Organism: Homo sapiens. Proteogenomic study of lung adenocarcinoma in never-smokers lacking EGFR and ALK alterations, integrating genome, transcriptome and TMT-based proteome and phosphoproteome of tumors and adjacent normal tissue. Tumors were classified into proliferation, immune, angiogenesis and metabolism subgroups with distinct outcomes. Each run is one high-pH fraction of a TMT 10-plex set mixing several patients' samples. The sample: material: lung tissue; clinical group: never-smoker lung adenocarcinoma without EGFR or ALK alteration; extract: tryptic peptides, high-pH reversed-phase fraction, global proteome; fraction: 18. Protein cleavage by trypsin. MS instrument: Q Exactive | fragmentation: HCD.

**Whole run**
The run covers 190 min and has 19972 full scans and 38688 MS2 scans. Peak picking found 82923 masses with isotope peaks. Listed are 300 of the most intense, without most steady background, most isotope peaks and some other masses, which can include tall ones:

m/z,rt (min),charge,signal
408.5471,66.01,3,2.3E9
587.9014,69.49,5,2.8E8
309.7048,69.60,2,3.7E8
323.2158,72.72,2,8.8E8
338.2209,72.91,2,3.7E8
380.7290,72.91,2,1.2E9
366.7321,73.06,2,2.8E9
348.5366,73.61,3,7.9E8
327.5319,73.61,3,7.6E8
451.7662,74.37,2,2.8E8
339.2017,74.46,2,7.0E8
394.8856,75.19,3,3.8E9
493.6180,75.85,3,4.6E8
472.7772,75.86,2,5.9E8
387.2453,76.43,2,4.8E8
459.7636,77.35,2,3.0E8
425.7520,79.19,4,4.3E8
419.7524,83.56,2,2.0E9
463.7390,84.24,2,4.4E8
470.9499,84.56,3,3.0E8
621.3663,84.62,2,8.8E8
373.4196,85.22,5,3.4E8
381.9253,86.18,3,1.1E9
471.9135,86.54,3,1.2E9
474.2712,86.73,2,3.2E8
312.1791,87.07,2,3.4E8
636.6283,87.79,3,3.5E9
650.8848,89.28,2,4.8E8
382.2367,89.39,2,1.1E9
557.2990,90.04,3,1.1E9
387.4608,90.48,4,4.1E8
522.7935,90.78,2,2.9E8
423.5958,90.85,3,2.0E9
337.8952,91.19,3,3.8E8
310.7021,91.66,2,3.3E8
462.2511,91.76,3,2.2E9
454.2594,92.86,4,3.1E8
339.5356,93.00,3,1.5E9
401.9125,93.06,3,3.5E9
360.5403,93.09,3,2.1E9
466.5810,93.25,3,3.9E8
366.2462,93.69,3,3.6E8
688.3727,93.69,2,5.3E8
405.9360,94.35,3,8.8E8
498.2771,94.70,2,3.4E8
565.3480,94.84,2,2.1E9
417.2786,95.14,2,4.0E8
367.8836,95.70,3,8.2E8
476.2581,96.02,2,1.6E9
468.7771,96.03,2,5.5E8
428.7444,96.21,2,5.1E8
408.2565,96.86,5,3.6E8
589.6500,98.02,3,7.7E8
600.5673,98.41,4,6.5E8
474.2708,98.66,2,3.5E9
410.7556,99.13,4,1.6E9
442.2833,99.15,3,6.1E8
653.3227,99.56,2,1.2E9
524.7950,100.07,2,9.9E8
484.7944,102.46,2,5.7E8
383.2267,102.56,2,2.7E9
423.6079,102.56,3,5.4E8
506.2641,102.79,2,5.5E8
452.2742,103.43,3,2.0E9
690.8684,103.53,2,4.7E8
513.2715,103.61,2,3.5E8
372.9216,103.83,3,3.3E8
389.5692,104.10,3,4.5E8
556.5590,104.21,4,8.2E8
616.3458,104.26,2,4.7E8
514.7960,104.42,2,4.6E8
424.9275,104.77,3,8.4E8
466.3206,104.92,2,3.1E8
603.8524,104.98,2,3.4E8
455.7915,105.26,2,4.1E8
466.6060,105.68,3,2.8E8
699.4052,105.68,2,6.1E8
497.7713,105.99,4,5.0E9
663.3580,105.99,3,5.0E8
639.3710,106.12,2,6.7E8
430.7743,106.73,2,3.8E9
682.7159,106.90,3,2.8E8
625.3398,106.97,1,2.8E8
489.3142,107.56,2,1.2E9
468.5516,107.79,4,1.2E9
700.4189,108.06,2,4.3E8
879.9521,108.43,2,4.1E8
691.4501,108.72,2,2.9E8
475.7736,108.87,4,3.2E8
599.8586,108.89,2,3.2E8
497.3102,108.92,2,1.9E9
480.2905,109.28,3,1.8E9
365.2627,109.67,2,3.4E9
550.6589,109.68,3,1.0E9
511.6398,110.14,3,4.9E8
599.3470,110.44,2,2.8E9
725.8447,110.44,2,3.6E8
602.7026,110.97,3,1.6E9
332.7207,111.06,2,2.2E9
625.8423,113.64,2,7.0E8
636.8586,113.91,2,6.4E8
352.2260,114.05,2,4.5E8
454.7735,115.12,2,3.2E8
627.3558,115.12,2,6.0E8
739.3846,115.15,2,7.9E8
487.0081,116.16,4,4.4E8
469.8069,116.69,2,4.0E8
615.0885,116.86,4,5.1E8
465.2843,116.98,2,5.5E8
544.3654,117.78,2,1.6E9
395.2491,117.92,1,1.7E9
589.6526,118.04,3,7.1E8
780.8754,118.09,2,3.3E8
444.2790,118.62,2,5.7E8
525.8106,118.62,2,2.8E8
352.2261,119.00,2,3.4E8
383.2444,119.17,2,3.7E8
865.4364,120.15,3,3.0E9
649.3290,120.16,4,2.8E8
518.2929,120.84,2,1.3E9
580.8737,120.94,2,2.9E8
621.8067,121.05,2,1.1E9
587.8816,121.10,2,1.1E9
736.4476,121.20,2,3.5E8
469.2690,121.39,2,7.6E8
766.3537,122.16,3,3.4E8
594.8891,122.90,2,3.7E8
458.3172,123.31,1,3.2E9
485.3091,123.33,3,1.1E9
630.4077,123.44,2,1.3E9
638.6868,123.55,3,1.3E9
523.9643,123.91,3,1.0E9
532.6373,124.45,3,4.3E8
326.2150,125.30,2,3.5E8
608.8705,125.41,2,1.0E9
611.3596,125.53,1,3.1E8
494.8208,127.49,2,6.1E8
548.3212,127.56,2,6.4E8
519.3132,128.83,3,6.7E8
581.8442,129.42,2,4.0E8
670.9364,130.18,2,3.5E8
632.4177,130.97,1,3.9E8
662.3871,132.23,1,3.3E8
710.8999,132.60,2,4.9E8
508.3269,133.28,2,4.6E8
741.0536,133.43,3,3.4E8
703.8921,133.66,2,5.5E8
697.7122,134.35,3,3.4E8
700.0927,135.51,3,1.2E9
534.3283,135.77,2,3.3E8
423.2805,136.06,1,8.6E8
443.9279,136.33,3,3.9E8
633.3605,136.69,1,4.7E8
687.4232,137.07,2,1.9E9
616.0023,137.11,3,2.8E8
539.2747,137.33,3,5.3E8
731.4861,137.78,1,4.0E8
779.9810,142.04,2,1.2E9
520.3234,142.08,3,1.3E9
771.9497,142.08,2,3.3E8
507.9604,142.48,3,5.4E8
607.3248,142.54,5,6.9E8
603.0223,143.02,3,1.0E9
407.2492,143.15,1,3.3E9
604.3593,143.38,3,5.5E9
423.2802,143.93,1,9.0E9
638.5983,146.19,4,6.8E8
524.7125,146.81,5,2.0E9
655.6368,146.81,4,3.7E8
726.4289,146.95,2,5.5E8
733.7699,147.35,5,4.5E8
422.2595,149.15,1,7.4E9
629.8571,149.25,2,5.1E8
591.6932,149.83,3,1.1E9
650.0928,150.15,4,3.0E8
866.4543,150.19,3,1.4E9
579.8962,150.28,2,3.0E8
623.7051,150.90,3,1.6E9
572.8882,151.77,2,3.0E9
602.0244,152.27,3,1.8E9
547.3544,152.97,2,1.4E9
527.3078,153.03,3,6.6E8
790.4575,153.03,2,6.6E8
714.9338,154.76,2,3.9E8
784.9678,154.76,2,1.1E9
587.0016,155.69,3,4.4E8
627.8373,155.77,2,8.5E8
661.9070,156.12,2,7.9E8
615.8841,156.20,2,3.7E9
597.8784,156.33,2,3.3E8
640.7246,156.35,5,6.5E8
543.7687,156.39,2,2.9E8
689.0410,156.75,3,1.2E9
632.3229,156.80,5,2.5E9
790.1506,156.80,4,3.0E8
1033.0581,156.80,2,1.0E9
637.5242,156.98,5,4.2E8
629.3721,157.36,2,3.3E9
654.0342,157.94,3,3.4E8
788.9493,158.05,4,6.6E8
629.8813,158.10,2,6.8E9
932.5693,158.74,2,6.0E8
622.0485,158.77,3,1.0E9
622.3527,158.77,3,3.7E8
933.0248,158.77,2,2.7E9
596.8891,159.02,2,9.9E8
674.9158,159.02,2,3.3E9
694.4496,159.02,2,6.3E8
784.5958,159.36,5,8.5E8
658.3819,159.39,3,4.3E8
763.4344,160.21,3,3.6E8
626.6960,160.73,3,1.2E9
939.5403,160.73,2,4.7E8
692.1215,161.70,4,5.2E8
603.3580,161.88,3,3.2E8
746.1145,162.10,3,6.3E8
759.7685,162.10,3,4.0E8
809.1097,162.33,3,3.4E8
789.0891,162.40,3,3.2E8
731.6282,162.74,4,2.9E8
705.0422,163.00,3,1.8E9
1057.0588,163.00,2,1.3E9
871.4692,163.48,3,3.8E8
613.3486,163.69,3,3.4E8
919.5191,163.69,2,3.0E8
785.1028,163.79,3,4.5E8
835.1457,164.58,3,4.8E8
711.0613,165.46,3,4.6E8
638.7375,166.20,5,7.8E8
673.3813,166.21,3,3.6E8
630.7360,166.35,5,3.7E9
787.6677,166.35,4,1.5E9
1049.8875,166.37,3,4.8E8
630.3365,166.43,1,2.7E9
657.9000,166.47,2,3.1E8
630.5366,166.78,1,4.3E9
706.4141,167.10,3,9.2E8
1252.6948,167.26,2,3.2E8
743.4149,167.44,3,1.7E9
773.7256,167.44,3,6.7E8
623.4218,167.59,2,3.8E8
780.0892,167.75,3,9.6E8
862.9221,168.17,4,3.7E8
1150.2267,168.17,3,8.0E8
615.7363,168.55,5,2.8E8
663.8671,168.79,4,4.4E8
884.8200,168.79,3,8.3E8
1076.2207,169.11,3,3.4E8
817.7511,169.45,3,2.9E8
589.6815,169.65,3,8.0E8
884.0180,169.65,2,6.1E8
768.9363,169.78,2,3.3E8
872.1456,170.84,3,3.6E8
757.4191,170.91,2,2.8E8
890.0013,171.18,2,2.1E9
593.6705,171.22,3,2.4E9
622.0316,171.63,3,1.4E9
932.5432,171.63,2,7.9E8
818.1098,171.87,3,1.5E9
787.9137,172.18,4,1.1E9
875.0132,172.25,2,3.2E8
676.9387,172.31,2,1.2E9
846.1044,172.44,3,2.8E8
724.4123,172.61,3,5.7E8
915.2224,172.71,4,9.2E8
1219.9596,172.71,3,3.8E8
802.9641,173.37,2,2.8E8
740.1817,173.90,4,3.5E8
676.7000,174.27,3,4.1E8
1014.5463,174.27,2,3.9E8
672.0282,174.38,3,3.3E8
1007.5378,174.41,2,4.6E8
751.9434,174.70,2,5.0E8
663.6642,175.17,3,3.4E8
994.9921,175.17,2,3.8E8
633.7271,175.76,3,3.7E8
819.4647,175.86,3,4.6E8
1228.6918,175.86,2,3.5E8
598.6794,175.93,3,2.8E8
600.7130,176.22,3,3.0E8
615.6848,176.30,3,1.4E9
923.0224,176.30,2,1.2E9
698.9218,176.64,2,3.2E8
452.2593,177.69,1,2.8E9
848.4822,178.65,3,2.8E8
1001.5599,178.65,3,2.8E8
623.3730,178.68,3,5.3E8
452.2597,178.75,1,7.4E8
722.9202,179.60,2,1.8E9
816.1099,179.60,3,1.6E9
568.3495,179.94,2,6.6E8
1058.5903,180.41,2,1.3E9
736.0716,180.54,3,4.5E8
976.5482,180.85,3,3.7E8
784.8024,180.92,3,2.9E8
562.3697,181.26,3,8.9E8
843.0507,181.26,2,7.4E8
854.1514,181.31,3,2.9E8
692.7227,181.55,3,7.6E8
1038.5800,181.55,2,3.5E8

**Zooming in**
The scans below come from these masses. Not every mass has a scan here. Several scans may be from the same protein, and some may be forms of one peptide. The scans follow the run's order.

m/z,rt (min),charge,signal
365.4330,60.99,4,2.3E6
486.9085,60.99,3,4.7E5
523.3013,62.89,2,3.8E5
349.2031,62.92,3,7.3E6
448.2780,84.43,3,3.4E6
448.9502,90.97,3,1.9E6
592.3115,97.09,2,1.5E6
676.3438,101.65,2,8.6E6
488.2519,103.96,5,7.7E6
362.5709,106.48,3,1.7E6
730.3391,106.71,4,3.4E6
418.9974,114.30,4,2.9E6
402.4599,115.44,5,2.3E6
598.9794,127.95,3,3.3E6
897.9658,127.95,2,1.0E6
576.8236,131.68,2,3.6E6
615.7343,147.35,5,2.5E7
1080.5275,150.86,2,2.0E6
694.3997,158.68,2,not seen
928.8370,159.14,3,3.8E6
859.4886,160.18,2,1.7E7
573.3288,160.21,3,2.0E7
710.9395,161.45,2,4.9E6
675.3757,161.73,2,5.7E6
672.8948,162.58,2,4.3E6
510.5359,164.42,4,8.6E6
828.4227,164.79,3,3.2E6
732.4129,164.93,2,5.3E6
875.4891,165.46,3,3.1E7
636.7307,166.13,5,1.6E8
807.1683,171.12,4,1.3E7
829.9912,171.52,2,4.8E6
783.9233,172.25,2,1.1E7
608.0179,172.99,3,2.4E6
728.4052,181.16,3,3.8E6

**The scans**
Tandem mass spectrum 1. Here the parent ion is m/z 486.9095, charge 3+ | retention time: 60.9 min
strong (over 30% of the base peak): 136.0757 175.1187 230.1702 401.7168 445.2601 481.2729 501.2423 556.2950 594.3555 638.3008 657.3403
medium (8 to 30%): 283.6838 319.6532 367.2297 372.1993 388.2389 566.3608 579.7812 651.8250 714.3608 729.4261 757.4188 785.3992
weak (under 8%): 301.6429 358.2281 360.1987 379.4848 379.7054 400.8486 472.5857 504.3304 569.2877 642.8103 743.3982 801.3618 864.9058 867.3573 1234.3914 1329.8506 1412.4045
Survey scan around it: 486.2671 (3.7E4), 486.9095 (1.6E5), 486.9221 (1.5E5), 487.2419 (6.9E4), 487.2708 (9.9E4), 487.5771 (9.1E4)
Annotation:
136.08 → imm Y
175.12 → y1
230.17 → cleaved tag
367.23 → b1
372.20 → y3-CH4SO
481.27 → b3
501.24 → y4-CH4SO
566.36 → a4
569.29 → b8 2+
594.36 → b4
638.30 → y5-CH4SO
642.81 → b9 2+
729.43 → a5
757.42 → b5
801.36 → y6-CH4SO
Proposed peptide: [TMT6plex]-HGGLYHENM[Oxidation]R (0.95)

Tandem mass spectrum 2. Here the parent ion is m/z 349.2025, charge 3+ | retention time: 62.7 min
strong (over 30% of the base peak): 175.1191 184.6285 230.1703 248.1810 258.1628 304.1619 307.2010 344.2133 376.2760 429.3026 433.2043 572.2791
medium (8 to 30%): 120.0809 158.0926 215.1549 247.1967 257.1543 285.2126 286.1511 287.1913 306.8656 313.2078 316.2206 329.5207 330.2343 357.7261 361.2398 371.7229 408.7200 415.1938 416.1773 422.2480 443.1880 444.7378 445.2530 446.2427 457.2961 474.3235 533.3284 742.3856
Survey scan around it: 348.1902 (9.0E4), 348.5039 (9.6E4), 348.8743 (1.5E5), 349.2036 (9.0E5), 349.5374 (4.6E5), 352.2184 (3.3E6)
Annotation:
158.09 → y1-NH3
175.12 → y1
230.17 → cleaved tag
286.15 → y2-H2O
287.19 → b1
304.16 → y2
307.20 → b4 2+
316.22 → a2
344.21 → b2
371.72 → b5 2+
415.19 → y3-H2O
416.18 → y3-NH3
429.30 → a3
433.20 → y3
457.30 → b3
572.28 → y4-NH3
742.39 → y6-NH3
Proposed peptide: [TMT6plex]-GGLREER (0.85) / [TMT6plex]-GGIREER (0.10)
The sequence fits with Ile and with Leu.

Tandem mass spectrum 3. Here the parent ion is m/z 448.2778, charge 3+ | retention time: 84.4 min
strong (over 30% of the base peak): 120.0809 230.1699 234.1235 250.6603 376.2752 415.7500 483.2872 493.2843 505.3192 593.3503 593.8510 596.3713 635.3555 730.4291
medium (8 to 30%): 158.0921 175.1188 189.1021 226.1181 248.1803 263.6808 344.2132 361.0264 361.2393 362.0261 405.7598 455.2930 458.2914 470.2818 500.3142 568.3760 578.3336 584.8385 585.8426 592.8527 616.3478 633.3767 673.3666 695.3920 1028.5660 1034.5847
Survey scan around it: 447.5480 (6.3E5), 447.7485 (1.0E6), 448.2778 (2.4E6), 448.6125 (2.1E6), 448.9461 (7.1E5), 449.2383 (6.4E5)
Annotation:
230.17 → cleaved tag
250.66 → b2 2+
344.21 → b1
376.28 → y1
483.29 → b2-NH3
500.31 → b2
505.32 → y2
596.37 → b3-NH3
616.35 → y3-NH3
633.38 → y3
730.43 → y4
Proposed peptide: [TMT6plex]-NRIPQEK[TMT6plex] (0.99)

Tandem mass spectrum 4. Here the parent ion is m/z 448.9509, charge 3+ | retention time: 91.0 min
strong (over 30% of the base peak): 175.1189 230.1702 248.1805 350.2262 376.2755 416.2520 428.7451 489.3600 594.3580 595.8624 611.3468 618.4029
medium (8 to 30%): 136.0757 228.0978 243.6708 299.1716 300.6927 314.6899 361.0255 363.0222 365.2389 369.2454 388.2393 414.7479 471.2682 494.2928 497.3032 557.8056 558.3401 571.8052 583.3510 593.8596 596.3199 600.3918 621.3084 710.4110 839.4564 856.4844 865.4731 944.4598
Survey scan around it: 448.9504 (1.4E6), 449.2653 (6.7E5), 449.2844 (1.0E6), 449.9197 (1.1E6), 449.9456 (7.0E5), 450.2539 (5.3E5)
Annotation:
230.17 → cleaved tag
314.69 → b3 2+
376.28 → y1
428.75 → b5 2+
489.36 → y2
497.30 → b2-NH3
600.39 → y3-H2O
611.35 → b3-NH3
618.40 → y3
710.41 → b4-NH3
839.46 → b5-NH3
856.48 → b5
Proposed peptide: [TMT6plex]-RQNVELK[TMT6plex] (0.99)

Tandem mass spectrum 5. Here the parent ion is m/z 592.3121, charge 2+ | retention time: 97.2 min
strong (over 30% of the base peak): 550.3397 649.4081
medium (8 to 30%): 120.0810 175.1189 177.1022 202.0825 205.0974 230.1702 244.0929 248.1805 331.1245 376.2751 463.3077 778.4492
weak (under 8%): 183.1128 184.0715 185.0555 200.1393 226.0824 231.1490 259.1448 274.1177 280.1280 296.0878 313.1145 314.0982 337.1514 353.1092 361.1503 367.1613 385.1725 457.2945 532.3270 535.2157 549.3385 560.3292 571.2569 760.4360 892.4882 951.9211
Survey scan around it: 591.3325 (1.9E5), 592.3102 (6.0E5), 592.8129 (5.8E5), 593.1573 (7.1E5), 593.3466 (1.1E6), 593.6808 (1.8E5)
Annotation:
120.08 → imm F
177.10 → a2
184.07 → int. SN-H2O
202.08 → int. SN
205.10 → b2
226.08 → int. NE-H2O
230.17 → cleaved tag
244.09 → int. NE
274.12 → b3-H2O
313.11 → int. SNE-H2O
331.12 → int. SNE
376.28 → y1
463.31 → y2
532.33 → y3-H2O
535.22 → b5
550.34 → y3
649.41 → y4
760.44 → y5-H2O
778.45 → y5
892.49 → y6
Proposed peptide: GFSNEVSSK[TMT6plex] (0.99)

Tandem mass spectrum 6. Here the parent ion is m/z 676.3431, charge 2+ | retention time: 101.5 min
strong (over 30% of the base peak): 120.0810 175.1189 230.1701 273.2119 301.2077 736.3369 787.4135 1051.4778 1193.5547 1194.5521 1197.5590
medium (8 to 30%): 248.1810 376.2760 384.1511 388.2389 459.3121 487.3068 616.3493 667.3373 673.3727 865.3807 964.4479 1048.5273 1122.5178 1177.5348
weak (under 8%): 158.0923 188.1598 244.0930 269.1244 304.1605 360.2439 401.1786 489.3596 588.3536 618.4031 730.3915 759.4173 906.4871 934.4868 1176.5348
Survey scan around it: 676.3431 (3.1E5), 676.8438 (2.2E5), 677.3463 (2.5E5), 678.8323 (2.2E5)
Annotation:
120.08 → imm F
158.09 → y1-NH3
175.12 → y1
230.17 → cleaved tag
244.09 → int. NE
273.21 → a1
301.21 → b1
304.16 → y2
360.24 → a2
388.24 → b2
401.18 → y3-NH3
459.31 → a3
487.31 → b3
588.35 → a4
616.35 → b4
667.34 → precursor-H2O 2+
673.37 → b5
730.39 → b6
736.34 → y7
759.42 → a7
787.41 → b7
865.38 → y8
906.49 → a8
934.49 → b8
964.45 → y9
1048.53 → b9
1051.48 → y10
Proposed peptide: [TMT6plex]-ASVEGGGFNER (0.99)

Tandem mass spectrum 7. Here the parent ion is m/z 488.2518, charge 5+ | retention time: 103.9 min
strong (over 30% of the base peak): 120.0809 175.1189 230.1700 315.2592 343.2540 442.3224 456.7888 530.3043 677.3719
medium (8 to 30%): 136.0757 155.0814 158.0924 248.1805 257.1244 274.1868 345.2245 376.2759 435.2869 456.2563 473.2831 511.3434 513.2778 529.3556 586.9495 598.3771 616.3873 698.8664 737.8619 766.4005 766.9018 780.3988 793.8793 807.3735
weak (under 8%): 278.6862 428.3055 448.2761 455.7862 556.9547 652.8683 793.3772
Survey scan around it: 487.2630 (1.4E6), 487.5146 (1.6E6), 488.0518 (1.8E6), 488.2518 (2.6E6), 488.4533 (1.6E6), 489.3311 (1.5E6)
Annotation:
120.08 → imm F
136.08 → imm Y
158.09 → y1-NH3
175.12 → y1
230.17 → cleaved tag
257.12 → int. GQA
274.19 → y2
315.26 → a1
343.25 → b1
345.22 → y3
442.32 → b2
456.26 → y4-NH3
473.28 → y4
511.34 → b3-H2O
513.28 → y5-NH3
529.36 → b3
530.30 → y5
598.38 → b4-H2O
616.39 → b4
677.37 → y6
737.86 → y12 2+
793.38 → y13-H2O 2+
793.88 → y13-H2O 2+ isotope
Proposed peptide: [TMT6plex]-IVSSAM[Oxidation]EPDREYHFGQAVR (0.90)

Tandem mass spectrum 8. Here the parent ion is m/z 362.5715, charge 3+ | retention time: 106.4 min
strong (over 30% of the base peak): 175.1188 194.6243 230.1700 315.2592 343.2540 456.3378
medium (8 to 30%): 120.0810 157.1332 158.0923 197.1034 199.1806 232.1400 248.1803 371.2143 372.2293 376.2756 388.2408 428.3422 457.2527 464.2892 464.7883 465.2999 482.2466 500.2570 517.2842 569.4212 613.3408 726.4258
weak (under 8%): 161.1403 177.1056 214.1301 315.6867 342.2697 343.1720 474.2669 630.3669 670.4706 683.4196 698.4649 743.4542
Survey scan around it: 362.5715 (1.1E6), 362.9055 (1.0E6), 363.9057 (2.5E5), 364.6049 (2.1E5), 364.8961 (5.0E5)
Annotation:
158.09 → y1-NH3
175.12 → y1
194.62 → y3 2+
214.13 → int. GR
230.17 → cleaved tag
315.26 → a1
315.69 → y5 2+
343.17 → int. EGR
343.25 → b1
371.21 → y3-NH3
372.23 → y6 2+
388.24 → y3
428.34 → a2
456.34 → b2
500.26 → y4-NH3
517.28 → y4
569.42 → b3
613.34 → y5-NH3
630.37 → y5
670.47 → a4
698.46 → b4
726.43 → y6-NH3
743.45 → y6
Proposed peptide: [TMT6plex]-ILLEGRR (0.99)

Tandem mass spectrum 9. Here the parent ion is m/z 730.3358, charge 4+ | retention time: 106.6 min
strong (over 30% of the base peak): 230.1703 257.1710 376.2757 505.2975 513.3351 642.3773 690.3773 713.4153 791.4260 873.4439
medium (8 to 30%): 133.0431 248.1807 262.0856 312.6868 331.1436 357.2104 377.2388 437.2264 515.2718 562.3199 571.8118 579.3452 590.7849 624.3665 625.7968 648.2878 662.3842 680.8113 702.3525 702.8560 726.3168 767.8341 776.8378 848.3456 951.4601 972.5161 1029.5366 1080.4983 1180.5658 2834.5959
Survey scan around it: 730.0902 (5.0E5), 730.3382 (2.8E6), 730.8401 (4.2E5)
Annotation:
133.04 → imm C(cam)
230.17 → cleaved tag
257.17 → y2 2+
262.09 → int. TC[Carbamidomethyl]
312.69 → y3-H2O 2+
331.14 → int. C[Carbamidomethyl]LG
357.21 → y4 2+
376.28 → y1
377.24 → b1
437.23 → y5 2+
505.30 → b2
513.34 → y2
515.27 → y7 2+
562.32 → b3
571.81 → y8 2+
624.37 → y3-H2O
642.38 → y3
662.38 → a4
690.38 → b4
702.35 → y10 2+
702.86 → y10 2+ isotope
713.42 → y4
791.43 → b5
873.44 → y5
951.46 → b6
972.52 → y6
1029.54 → y7
1080.50 → b7
Proposed peptide: [TMT6plex]-FQGQTC[Carbamidomethyl]EM[Oxidation]C[Carbamidomethyl]QTC[Carbamidomethyl]LGVC[Carbamidomethyl]AEHK[TMT6plex] (0.99)

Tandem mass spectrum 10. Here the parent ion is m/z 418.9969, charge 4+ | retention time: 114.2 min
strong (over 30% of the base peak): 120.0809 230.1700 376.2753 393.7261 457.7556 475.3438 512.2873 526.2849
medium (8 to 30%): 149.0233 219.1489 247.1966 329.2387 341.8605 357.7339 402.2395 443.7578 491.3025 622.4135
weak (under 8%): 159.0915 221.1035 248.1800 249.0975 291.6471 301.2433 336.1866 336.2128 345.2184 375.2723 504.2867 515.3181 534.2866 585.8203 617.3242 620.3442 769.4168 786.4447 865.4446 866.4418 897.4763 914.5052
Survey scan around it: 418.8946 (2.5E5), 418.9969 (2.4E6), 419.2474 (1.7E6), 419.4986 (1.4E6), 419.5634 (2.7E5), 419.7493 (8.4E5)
Annotation:
120.08 → imm F
159.09 → imm W
230.17 → cleaved tag
301.24 → a1
329.24 → b1
336.21 → b3 2+
376.28 → y1
393.73 → b4 2+
457.76 → b5 2+
475.34 → y2
515.32 → b2
526.28 → b6 2+
622.41 → y3
769.42 → b4-NH3
786.44 → b4
897.48 → b5-NH3
914.51 → b5
Proposed peptide: [TMT6plex]-VWRDQHFVK[TMT6plex] (0.99)

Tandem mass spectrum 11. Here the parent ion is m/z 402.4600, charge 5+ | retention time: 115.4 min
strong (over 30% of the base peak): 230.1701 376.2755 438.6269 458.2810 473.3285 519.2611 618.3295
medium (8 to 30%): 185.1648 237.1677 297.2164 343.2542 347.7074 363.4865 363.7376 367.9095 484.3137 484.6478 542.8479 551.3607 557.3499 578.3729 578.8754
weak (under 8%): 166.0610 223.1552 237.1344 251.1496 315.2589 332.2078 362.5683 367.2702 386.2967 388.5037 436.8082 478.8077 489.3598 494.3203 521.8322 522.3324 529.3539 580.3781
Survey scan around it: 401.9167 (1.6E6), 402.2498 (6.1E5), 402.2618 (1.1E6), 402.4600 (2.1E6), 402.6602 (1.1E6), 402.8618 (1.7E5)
Annotation:
223.16 → int. HL-CO
230.17 → cleaved tag
237.13 → int. VH
251.15 → int. HL
297.22 → y3 3+
315.26 → a1
343.25 → b1
347.71 → b4 2+
367.27 → y2 2+
367.91 → y5 3+
376.28 → y1
436.81 → y3-NH3 2+
438.63 → y7 3+
458.28 → b2
484.31 → y8 3+
484.65 → y8 3+ isotope
494.32 → y4-NH3 2+
529.35 → a3
542.85 → y5-NH3 2+
551.36 → y5 2+
557.35 → b3
Proposed peptide: [TMT6plex]-IDVHLVPDRK[TMT6plex]K[TMT6plex] with an M+1 precursor (0.99)

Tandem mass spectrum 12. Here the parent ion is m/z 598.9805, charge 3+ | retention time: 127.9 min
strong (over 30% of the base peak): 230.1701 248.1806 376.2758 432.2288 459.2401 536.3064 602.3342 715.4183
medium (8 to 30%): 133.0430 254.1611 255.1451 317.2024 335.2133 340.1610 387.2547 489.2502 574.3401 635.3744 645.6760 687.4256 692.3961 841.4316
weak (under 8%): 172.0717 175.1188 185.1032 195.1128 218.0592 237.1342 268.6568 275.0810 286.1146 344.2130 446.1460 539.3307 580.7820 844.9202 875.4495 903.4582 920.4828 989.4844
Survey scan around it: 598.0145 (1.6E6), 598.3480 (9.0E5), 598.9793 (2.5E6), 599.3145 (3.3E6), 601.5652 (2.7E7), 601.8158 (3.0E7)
Annotation:
133.04 → imm C(cam)
172.07 → int. GN
218.06 → int. C[Carbamidomethyl]G
230.17 → cleaved tag
268.66 → y2 2+
275.08 → int. C[Carbamidomethyl]GG
286.11 → int. GGNG
317.20 → b1
376.28 → y1
432.23 → b2
489.25 → b3
536.31 → y2
574.34 → a4
602.33 → b4
635.37 → y3
687.43 → a5
692.40 → y4
715.42 → b5
875.45 → b6
903.46 → y7-NH3
920.48 → y7
989.48 → b8
Proposed peptide: [TMT6plex]-SN[Deamidated]GLIC[Carbamidomethyl]GGNGVC[Carbamidomethyl]K[TMT6plex] (0.99)

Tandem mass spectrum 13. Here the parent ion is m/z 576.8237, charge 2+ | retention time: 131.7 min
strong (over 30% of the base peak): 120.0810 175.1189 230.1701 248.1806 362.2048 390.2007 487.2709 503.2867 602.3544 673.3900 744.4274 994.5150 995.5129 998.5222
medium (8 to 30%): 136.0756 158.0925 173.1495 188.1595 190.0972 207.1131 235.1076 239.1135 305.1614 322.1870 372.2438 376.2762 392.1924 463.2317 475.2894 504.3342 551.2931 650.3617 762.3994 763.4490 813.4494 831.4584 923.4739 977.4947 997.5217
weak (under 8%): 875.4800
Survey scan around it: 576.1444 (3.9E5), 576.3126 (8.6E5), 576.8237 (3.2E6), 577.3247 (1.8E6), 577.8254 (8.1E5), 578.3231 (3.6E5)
Annotation:
120.08 → imm F
158.09 → y1-NH3
175.12 → y1
207.11 → int. SF-CO
230.17 → cleaved tag
235.11 → int. SF
305.16 → y2-NH3
322.19 → y2
362.20 → a1
390.20 → b1
392.19 → y3-NH3
463.23 → y4-NH3
475.29 → a2
503.29 → b2
551.29 → y5
602.35 → b3
650.36 → y6
673.39 → b4
744.43 → b5
763.45 → y7
813.45 → b6-H2O
831.46 → b6
Proposed peptide: [TMT6plex]-C[Carbamidomethyl]LVAASFR (0.99)

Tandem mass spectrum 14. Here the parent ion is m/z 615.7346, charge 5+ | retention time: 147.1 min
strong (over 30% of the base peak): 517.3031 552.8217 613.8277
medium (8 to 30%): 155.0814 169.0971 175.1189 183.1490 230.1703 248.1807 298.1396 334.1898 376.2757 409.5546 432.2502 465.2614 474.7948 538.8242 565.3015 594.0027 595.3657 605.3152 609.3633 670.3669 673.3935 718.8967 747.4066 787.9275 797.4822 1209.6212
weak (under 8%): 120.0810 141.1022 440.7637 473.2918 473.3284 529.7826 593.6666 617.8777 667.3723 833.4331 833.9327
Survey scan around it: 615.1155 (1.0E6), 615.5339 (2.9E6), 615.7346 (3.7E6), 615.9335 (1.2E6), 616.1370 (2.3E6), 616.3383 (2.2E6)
Annotation:
175.12 → y1
230.17 → cleaved tag
298.14 → int. PAE
334.19 → b5 2+
409.55 → y10 3+
465.26 → y7 2+
473.29 → b3
529.78 → y8 2+
565.30 → y9 2+
605.32 → y10-NH3 2+
613.83 → y10 2+
667.37 → b5
670.37 → y11 2+
718.90 → y12 2+
747.41 → y13 2+
833.43 → y15 2+
833.93 → y15 2+ isotope
1209.62 → y10-NH3
Proposed peptide: [TMT6plex]-AATHGLM[Oxidation]LGALQGDGPLPAELEELRNR (0.90)

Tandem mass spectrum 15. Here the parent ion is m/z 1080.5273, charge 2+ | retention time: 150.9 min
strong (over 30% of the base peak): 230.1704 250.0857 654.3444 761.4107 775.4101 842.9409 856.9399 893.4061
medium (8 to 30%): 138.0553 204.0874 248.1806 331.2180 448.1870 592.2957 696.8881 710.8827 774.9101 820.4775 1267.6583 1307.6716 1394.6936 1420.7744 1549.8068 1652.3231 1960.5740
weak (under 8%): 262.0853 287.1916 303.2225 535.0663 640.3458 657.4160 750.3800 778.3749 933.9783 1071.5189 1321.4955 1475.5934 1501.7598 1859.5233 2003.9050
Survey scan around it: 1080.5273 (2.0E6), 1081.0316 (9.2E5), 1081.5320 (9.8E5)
Annotation:
230.17 → cleaved tag
250.09 → y2
262.09 → int. TC[Carbamidomethyl]
303.22 → a1
331.22 → b1
448.19 → y4
592.30 → b3
654.34 → b7 2+
657.42 → int. GK[TMT6plex]LE
710.88 → b8 2+
750.38 → a4
775.41 → b9 2+
778.37 → b4
856.94 → b10 2+
893.41 → b5
1071.52 → precursor-H2O 2+
1267.66 → y9
1307.67 → b7
1420.77 → b8
1549.81 → b9
Proposed peptide: [TMT6plex]-TTC[Carbamidomethyl]WDGK[TMT6plex]LEYPTC[Carbamidomethyl]A (0.99)

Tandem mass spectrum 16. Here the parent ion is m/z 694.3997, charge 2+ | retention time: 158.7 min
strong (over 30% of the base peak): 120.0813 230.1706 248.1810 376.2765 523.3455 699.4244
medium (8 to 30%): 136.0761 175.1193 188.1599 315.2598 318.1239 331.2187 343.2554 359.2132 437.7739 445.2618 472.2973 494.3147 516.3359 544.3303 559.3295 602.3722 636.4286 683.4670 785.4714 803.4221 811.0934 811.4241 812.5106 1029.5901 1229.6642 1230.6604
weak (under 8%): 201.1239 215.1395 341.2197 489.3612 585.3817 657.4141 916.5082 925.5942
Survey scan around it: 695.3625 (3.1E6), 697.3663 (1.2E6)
Annotation:
175.12 → y1
230.17 → cleaved tag
318.12 → y2-NH3
331.22 → a1
341.22 → int. LIN
359.21 → b1
472.30 → b2
585.38 → b3
699.42 → b4
803.42 → y6
812.51 → b5
916.51 → y7
925.59 → b6
1029.59 → y8
Proposed peptide: [TMT6plex]-ELINLIQC[Carbamidomethyl]R (0.99)

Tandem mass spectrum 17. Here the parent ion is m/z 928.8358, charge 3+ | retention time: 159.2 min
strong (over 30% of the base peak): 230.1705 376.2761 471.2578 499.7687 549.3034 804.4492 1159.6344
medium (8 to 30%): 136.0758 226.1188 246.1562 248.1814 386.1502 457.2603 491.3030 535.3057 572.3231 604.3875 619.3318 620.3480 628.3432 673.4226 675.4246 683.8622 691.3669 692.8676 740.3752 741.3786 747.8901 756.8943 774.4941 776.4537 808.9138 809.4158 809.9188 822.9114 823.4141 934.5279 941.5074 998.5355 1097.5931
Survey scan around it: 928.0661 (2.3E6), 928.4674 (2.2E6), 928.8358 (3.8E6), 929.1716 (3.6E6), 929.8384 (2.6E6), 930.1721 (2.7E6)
Annotation:
226.12 → int. PQ
230.17 → cleaved tag
246.16 → y2 2+
376.28 → y1
386.15 → int. PQC[Carbamidomethyl]
471.26 → b6 2+
491.30 → y2
499.77 → b7 2+
549.30 → b8 2+
604.39 → y3
675.42 → y4
683.86 → b10-H2O 2+
691.37 → b4
692.87 → b10 2+
747.89 → b11-H2O 2+
756.89 → b11 2+
774.49 → y5
776.45 → a5
804.45 → b5
934.53 → y6
941.51 → b6
998.54 → b7
1097.59 → b8
1159.63 → y8
Proposed peptide: [TMT6plex]-SITC[Carbamidomethyl]IHGVWTQLPQC[Carbamidomethyl]VAIDK[TMT6plex] (0.99)

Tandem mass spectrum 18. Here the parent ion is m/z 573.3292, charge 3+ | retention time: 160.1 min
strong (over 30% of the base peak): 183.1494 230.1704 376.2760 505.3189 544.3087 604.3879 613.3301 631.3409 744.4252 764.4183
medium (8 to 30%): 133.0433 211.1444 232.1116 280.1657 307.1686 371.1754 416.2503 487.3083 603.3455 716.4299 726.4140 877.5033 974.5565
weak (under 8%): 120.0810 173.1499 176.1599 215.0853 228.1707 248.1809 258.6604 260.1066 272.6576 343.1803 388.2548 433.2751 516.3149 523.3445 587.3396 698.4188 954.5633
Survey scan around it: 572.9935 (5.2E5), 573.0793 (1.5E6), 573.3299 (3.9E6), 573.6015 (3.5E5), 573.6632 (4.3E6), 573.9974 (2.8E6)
Annotation:
133.04 → imm C(cam)
183.15 → int. IP-CO
211.14 → int. IP
230.17 → cleaved tag
232.11 → int. C[Carbamidomethyl]V-CO
260.11 → int. C[Carbamidomethyl]V
371.18 → int. PLC[Carbamidomethyl]
376.28 → y1
388.25 → a1
416.25 → b1
487.31 → y2-H2O
505.32 → y2
516.31 → a2
544.31 → b2
603.35 → a3
604.39 → y3
613.33 → b3-H2O
631.34 → b3
716.43 → a4
726.41 → b4-H2O
744.43 → b4
764.42 → y4
877.50 → y5
954.56 → b6
974.56 → y6
Proposed peptide: [TMT6plex]-WQSIPLC[Carbamidomethyl]VEK[TMT6plex] (0.99)

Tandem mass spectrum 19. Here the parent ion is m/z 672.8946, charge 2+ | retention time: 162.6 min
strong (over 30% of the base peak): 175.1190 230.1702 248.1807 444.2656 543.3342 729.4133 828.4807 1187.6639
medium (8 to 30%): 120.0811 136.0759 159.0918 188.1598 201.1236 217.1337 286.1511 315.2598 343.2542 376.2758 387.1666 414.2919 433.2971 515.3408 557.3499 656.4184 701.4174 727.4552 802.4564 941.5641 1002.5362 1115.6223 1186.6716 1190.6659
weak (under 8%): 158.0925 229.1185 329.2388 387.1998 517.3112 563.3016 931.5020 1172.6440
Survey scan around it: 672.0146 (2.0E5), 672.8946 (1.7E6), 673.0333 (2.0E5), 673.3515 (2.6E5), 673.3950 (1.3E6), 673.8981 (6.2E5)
Annotation:
158.09 → y1-NH3
159.09 → imm W
175.12 → y1
230.17 → cleaved tag
286.15 → y2-NH3
315.26 → a1
343.25 → b1
387.17 → int. AEW
387.20 → y3-NH3
414.29 → b2
515.34 → a3
517.31 → y4
543.33 → b3
701.42 → a4
729.41 → b4
802.46 → y6
828.48 → b5
931.50 → y7
941.56 → b6
1002.54 → y8
Proposed peptide: [TMT6plex]-LAEWVLTQR (0.99)

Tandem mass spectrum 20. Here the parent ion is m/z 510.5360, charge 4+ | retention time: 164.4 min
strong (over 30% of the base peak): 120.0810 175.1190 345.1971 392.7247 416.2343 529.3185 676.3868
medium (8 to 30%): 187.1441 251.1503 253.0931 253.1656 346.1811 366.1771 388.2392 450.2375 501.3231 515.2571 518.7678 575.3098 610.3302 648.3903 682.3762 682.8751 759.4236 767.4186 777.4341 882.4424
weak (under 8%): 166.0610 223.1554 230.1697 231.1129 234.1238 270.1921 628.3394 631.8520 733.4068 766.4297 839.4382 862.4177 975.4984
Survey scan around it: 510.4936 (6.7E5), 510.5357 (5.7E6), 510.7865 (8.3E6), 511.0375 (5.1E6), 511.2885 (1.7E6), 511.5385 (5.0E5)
Annotation:
120.08 → imm F
175.12 → y1
223.16 → int. LH-CO
230.17 → cleaved tag
251.15 → int. LH
253.09 → int. HD
270.19 → int. LR
345.20 → b1
346.18 → y8 3+
366.18 → int. LHD
388.24 → a2
392.72 → y6 2+
416.23 → b2
450.24 → y7 2+
501.32 → a3
515.26 → y4
518.77 → y8 2+
529.32 → b3
575.31 → y9 2+
631.85 → y10 2+
648.39 → a4
676.39 → b4
682.38 → y11 2+
682.88 → y11 2+ isotope
759.42 → b5-H2O
766.43 → y6-H2O
767.42 → y6-NH3
777.43 → b5
882.44 → y7-NH3
Proposed peptide: [TMT6plex]-DALFTILHDLRPQDR (0.99)

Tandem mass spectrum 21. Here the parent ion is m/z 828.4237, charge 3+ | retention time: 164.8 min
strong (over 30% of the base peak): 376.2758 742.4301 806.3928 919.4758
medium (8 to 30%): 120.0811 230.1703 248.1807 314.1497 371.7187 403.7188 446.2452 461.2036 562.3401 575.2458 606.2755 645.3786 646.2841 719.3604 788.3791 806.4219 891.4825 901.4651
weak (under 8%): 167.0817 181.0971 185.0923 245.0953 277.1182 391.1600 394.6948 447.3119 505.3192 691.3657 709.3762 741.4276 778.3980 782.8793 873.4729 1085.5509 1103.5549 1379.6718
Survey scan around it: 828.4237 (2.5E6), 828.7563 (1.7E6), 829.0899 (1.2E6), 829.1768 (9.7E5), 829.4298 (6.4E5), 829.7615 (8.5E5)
Annotation:
120.08 → imm F
167.08 → int. PS-H2O
185.09 → int. PS
230.17 → cleaved tag
245.10 → int. PM[Oxidation]
277.12 → int. FE
371.72 → y5-CH4SO 2+
376.28 → y1
391.16 → int. FEN
403.72 → y5 2+
446.25 → b2
461.20 → int. PSFE
505.32 → y2
562.34 → y3
575.25 → int. PSFEN
606.28 → b3
645.38 → y4-CH4SO
646.28 → int. PSFENA
691.37 → y4-H2O
709.38 → y4
719.36 → b4
742.43 → y5-CH4SO
778.40 → a5
788.38 → b5-H2O
806.39 → b5
806.42 → y5
891.48 → a6
901.47 → b6-H2O
919.48 → b6
1085.55 → b8-H2O
1103.55 → b8
1379.67 → b10
Proposed peptide: [TMT6plex]-TDC[Carbamidomethyl]LSLPSFENAIPM[Oxidation]GEK[TMT6plex] (0.99)

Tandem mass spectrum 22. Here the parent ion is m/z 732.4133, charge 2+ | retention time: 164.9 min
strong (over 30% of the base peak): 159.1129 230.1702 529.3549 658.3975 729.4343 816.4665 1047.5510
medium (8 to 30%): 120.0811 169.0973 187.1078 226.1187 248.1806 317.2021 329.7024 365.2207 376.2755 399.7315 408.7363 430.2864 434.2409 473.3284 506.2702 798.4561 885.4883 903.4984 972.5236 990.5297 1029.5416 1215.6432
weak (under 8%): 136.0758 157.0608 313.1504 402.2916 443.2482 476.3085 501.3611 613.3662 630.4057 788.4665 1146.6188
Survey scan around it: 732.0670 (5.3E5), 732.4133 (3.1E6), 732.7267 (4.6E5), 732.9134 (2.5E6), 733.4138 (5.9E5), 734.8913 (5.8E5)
Annotation:
159.11 → int. VS-CO
169.10 → int. VS-H2O
187.11 → int. VS
230.17 → cleaved tag
317.20 → b1
402.29 → a2
430.29 → b2
501.36 → a3
529.35 → b3
630.41 → a4
658.40 → b4
729.43 → b5
788.47 → a6
798.46 → b6-H2O
816.47 → b6
885.49 → b7-H2O
903.50 → b7
972.52 → b8-H2O
990.53 → b8
1029.54 → b9-H2O
1047.55 → b9
1146.62 → b10
1215.64 → b11-H2O
Proposed peptide: [TMT6plex]-SLVEASSSGVSVL (0.99)

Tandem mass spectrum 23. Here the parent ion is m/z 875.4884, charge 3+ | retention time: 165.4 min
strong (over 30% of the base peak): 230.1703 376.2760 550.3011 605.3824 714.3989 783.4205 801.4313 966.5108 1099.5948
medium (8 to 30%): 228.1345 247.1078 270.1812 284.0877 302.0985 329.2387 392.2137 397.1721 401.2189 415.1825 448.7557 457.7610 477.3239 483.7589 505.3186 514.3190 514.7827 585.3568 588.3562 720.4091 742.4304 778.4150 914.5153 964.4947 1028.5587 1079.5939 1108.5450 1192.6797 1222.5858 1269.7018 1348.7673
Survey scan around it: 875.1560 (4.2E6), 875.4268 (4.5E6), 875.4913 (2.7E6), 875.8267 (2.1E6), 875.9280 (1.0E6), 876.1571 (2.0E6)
Annotation:
228.13 → int. LN
230.17 → cleaved tag
270.18 → int. IGV
329.24 → b1
376.28 → y1
477.32 → y2
514.32 → b3
585.36 → b4
588.36 → y3-NH3
605.38 → y3
714.40 → b5
720.41 → y4
783.42 → b6-H2O
801.43 → b6
914.52 → b7
966.51 → y6-CH4SO
1028.56 → b8
1079.59 → y7-CH4SO
1099.59 → b9
1192.68 → y8-CH4SO
1269.70 → b11
1348.77 → y10-CH4SO
Proposed peptide: [TMT6plex]-VANAESLNAIGVLIYM[Oxidation]DQTK[TMT6plex] (0.90)

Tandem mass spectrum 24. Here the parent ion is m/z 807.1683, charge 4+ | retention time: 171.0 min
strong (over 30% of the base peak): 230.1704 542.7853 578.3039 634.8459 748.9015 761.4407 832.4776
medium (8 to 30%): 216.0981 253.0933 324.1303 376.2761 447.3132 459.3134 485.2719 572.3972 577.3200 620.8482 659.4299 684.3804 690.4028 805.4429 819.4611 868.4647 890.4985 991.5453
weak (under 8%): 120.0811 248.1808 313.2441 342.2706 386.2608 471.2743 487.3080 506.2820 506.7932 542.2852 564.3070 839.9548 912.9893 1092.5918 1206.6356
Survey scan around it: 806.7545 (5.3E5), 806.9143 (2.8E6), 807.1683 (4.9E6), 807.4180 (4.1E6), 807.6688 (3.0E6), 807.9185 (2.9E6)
Annotation:
120.08 → imm F
216.10 → int. NT
230.17 → cleaved tag
253.09 → int. HD
324.13 → int. AHD
376.28 → y1
459.31 → y2-CH4SO
485.27 → b7 2+
506.28 → b2
542.79 → b8 2+
572.40 → y3-CH4SO
577.32 → b3
578.30 → b9 2+
634.85 → b10 2+
659.43 → y4-CH4SO
684.38 → b11 2+
690.40 → b4
748.90 → b12 2+
761.44 → b5
805.44 → b13 2+
819.46 → y5-CH4SO
832.48 → b6
839.95 → b14-H2O 2+
868.46 → b15-H2O 2+
890.50 → y6-CH4SO
912.99 → b16 2+
991.55 → y7-CH4SO
1092.59 → y8-CH4SO
1206.64 → y9-CH4SO
Proposed peptide: [TMT6plex]-FEALAAHDALVELSGAMNTTAC[Carbamidomethyl]SLM[Oxidation]K[TMT6plex] (0.70) / [TMT6plex]-FEALAAHDALVELSGAM[Oxidation]NTTAC[Carbamidomethyl]SLMK[TMT6plex] (0.25)
The peaks do not settle the modification site.

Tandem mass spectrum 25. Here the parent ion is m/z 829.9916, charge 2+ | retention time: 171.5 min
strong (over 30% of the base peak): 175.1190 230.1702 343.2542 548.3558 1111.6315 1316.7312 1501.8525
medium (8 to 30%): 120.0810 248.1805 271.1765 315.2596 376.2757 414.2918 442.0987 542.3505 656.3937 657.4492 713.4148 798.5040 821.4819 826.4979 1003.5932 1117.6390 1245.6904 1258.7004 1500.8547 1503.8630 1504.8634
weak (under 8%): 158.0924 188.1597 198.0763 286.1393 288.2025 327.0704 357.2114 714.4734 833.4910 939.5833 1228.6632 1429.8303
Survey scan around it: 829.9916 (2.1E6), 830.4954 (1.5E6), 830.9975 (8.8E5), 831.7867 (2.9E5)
Annotation:
120.08 → imm F
158.09 → y1-NH3
175.12 → y1
230.17 → cleaved tag
271.18 → y2-NH3
286.14 → int. LGD
288.20 → y2
315.26 → a1
343.25 → b1
414.29 → b2
542.35 → b3
548.36 → y4
656.39 → b4
713.41 → b5
798.50 → a6
821.48 → precursor-NH3 2+
826.50 → b6
833.49 → y7
939.58 → b7
1003.59 → y9
1111.63 → b9
1117.64 → y10
1228.66 → y11-NH3
1245.69 → y11
1258.70 → b10
1316.73 → y12
Proposed peptide: [TMT6plex]-IAQNGILGDFIIR (0.99)

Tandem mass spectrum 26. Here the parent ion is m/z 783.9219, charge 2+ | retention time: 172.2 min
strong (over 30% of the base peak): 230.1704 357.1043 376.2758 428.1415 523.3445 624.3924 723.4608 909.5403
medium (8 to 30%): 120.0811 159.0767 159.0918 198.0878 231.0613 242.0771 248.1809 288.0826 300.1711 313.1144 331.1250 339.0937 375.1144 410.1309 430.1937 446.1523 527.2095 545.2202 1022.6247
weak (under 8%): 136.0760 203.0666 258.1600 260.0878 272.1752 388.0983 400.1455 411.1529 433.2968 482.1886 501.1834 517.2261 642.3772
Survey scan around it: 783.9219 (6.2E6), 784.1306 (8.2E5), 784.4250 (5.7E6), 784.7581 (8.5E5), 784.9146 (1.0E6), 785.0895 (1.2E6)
Annotation:
120.08 → imm F
159.08 → int. SA
159.09 → imm W
203.07 → a2
230.17 → cleaved tag
231.06 → b2
260.09 → a3
272.18 → int. IW-CO
288.08 → b3
300.17 → int. IW
331.13 → int. DGSA
357.10 → b4-H2O
375.11 → b4
376.28 → y1
428.14 → b5-H2O
446.15 → b5
517.23 → a6
523.34 → y2
527.21 → b6-H2O
545.22 → b6
624.39 → y3
723.46 → y4
909.54 → y5
1022.62 → y6
Proposed peptide: DDGSAVIWVTFK[TMT6plex] (0.99)

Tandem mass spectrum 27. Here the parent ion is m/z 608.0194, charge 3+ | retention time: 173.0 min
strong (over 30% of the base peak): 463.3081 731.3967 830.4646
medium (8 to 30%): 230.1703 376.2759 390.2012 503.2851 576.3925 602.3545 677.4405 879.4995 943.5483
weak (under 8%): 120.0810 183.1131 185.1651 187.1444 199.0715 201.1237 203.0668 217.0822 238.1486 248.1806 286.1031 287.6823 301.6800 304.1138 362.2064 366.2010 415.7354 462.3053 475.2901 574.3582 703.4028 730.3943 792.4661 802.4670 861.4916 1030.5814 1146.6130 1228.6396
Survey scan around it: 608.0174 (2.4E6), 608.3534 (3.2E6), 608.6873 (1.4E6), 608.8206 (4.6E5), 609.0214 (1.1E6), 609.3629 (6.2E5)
Annotation:
183.11 → int. IS-H2O
199.07 → int. DT-H2O
201.12 → int. IS
203.07 → int. SD
217.08 → int. DT
230.17 → cleaved tag
286.10 → int. SDT-H2O
304.11 → int. SDT
362.21 → a1
376.28 → y1
390.20 → b1
463.31 → y2
475.29 → a2
503.29 → b2
574.36 → a3
576.39 → y3
602.35 → b3
677.44 → y4
703.40 → a4
731.40 → b4
792.47 → y5
802.47 → a5
830.46 → b5
861.49 → y6-H2O
879.50 → y6
943.55 → b6
1030.58 → b7
1228.64 → b9-H2O
Proposed peptide: [TMT6plex]-C[Carbamidomethyl]IVEVISDTLSK[TMT6plex] (0.99)

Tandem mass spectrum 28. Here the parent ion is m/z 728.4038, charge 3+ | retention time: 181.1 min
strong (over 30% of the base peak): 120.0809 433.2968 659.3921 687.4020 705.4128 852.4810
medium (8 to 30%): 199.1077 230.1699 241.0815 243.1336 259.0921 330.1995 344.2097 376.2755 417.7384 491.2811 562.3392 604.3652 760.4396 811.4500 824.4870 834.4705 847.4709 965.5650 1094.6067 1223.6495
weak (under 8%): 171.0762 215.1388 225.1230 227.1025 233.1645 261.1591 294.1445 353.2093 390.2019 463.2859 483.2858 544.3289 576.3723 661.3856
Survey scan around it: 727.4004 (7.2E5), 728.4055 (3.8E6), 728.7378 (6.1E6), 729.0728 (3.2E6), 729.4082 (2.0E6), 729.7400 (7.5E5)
Annotation:
120.08 → imm F
199.11 → int. TP
215.14 → int. LT
225.12 → int. LE-H2O
227.10 → int. PE
230.17 → cleaved tag
233.16 → int. FL-CO
241.08 → int. EE-H2O
243.13 → int. LE
259.09 → int. EE
261.16 → int. FL
330.20 → y4 2+
344.21 → b1
376.28 → y1
390.20 → int. FLE
433.30 → y2
463.29 → a2
491.28 → b2
544.33 → y3-H2O
562.34 → y3
576.37 → a3
604.37 → b3
659.39 → y4
687.40 → b4-H2O
705.41 → b4
760.44 → y5
824.49 → a5
834.47 → b5-H2O
847.47 → y6
852.48 → b5
965.57 → b6
1094.61 → b7
1223.65 → b8
Proposed peptide: [TMT6plex]-NFLTFLEELSTPEGK[TMT6plex] (0.99)

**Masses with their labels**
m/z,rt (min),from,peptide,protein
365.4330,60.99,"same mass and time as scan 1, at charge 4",[TMT6plex]-HGGLYHENM[Oxidation]R,CFH
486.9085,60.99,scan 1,[TMT6plex]-HGGLYHENM[Oxidation]R,CFH
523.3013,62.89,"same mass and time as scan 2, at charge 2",[TMT6plex]-GGLREER,NARS2 (or a close relative)
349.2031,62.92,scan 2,[TMT6plex]-GGLREER,NARS2 (or a close relative)
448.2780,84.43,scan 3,[TMT6plex]-NRIPQEK[TMT6plex],NSRP1
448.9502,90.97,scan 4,[TMT6plex]-RQNVELK[TMT6plex],NARS2
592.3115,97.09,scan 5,GFSNEVSSK[TMT6plex],NSRP1
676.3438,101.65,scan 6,[TMT6plex]-ASVEGGGFNER,ABCA3
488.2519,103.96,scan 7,[TMT6plex]-IVSSAM[Oxidation]EPDREYHFGQAVR,CFH
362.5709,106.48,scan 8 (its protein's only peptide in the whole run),[TMT6plex]-ILLEGRR,MRM3 (rests on one peptide)
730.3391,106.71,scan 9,[TMT6plex]-FQGQTC[Carbamidomethyl]EM[Oxidation]C[Carbamidomethyl]QTC[Carbamidomethyl]LGVC[Carbamidomethyl]AEHK[TMT6plex],ITGB1
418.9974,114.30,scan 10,[TMT6plex]-VWRDQHFVK[TMT6plex],TFRC
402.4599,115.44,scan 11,[TMT6plex]-IDVHLVPDRK[TMT6plex]K[TMT6plex] with an M+1 precursor,CFH
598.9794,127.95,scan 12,[TMT6plex]-SN[Deamidated]GLIC[Carbamidomethyl]GGNGVC[Carbamidomethyl]K[TMT6plex],ITGB1
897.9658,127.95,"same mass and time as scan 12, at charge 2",[TMT6plex]-SN[Deamidated]GLIC[Carbamidomethyl]GGNGVC[Carbamidomethyl]K[TMT6plex],ITGB1
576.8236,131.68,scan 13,[TMT6plex]-C[Carbamidomethyl]LVAASFR,ABCA3
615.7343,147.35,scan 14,[TMT6plex]-AATHGLM[Oxidation]LGALQGDGPLPAELEELRNR,RUSF1
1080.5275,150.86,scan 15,[TMT6plex]-TTC[Carbamidomethyl]WDGK[TMT6plex]LEYPTC[Carbamidomethyl]A,CFH (or a close relative)
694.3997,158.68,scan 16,[TMT6plex]-ELINLIQC[Carbamidomethyl]R,TASOR
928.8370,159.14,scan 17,[TMT6plex]-SITC[Carbamidomethyl]IHGVWTQLPQC[Carbamidomethyl]VAIDK[TMT6plex],CFH
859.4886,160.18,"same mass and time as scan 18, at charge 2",[TMT6plex]-WQSIPLC[Carbamidomethyl]VEK[TMT6plex],CFH
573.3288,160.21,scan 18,[TMT6plex]-WQSIPLC[Carbamidomethyl]VEK[TMT6plex],CFH
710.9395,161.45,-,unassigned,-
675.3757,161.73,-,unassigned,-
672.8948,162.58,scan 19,[TMT6plex]-LAEWVLTQR,POGZ
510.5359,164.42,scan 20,[TMT6plex]-DALFTILHDLRPQDR,ITIH5
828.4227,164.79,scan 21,[TMT6plex]-TDC[Carbamidomethyl]LSLPSFENAIPM[Oxidation]GEK[TMT6plex],CFH
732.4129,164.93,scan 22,[TMT6plex]-SLVEASSSGVSVL,PA2G4
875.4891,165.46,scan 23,[TMT6plex]-VANAESLNAIGVLIYM[Oxidation]DQTK[TMT6plex],TFRC
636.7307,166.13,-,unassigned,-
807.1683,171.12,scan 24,[TMT6plex]-FEALAAHDALVELSGAMNTTAC[Carbamidomethyl]SLM[Oxidation]K[TMT6plex] (site uncertain),FH
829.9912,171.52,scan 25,[TMT6plex]-IAQNGILGDFIIR,ITIH5
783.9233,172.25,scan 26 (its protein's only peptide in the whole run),DDGSAVIWVTFK[TMT6plex],COTL1 (rests on one peptide)
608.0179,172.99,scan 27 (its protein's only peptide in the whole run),[TMT6plex]-C[Carbamidomethyl]IVEVISDTLSK[TMT6plex],CHGA (rests on one peptide)
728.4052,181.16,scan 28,[TMT6plex]-NFLTFLEELSTPEGK[TMT6plex],TASOR

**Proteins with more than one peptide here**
- Scans 1, 7, 11, 15, 17, 18 and 21: 7 peptides of Complement factor H (CFH, P08603). These scans cover residues 157-175, 332-341, 574-584, 730-749, 858-867, 987-1004 and 1216-1229 of its 1231 residues. 1 of the peptides could also come from a close relative.
- Scans 2 and 4: 2 peptides of Asparaginyl-tRNA synthetase (NARS2, Q96I59). These scans cover residues 105-111 and 405-411 of its 477 residues. 1 of the peptides could also come from a close relative.
- Scans 3 and 5: 2 peptides of Nuclear speckle splicing regulatory protein 1 (NSRP1, Q9H0G5). These scans cover residues 216-231 of its 558 residues.
- Scans 6 and 13: 2 peptides of Phospholipid-transporting ATPase ABCA3 (ABCA3, Q99758). These scans cover residues 1012-1030 of its 1704 residues.
- Scans 9 and 12: 2 peptides of Integrin beta-1 (ITGB1, P05556). These scans cover residues 563-575 and 625-644 of its 798 residues.
- Scans 10 and 23: 2 peptides of Transferrin receptor protein 1 (TFRC, P02786). These scans cover residues 181-189 and 268-287 of its 760 residues.
- Scans 16 and 28: 2 peptides of Protein TASOR (TASOR, Q9UK61). These scans cover residues 683-691 and 1348-1362 of its 1670 residues.
- Scans 20 and 25: 2 peptides of Inter-alpha-trypsin inhibitor heavy chain H5 (ITIH5, Q86UX2). These scans cover residues 249-261 and 316-330 of its 942 residues.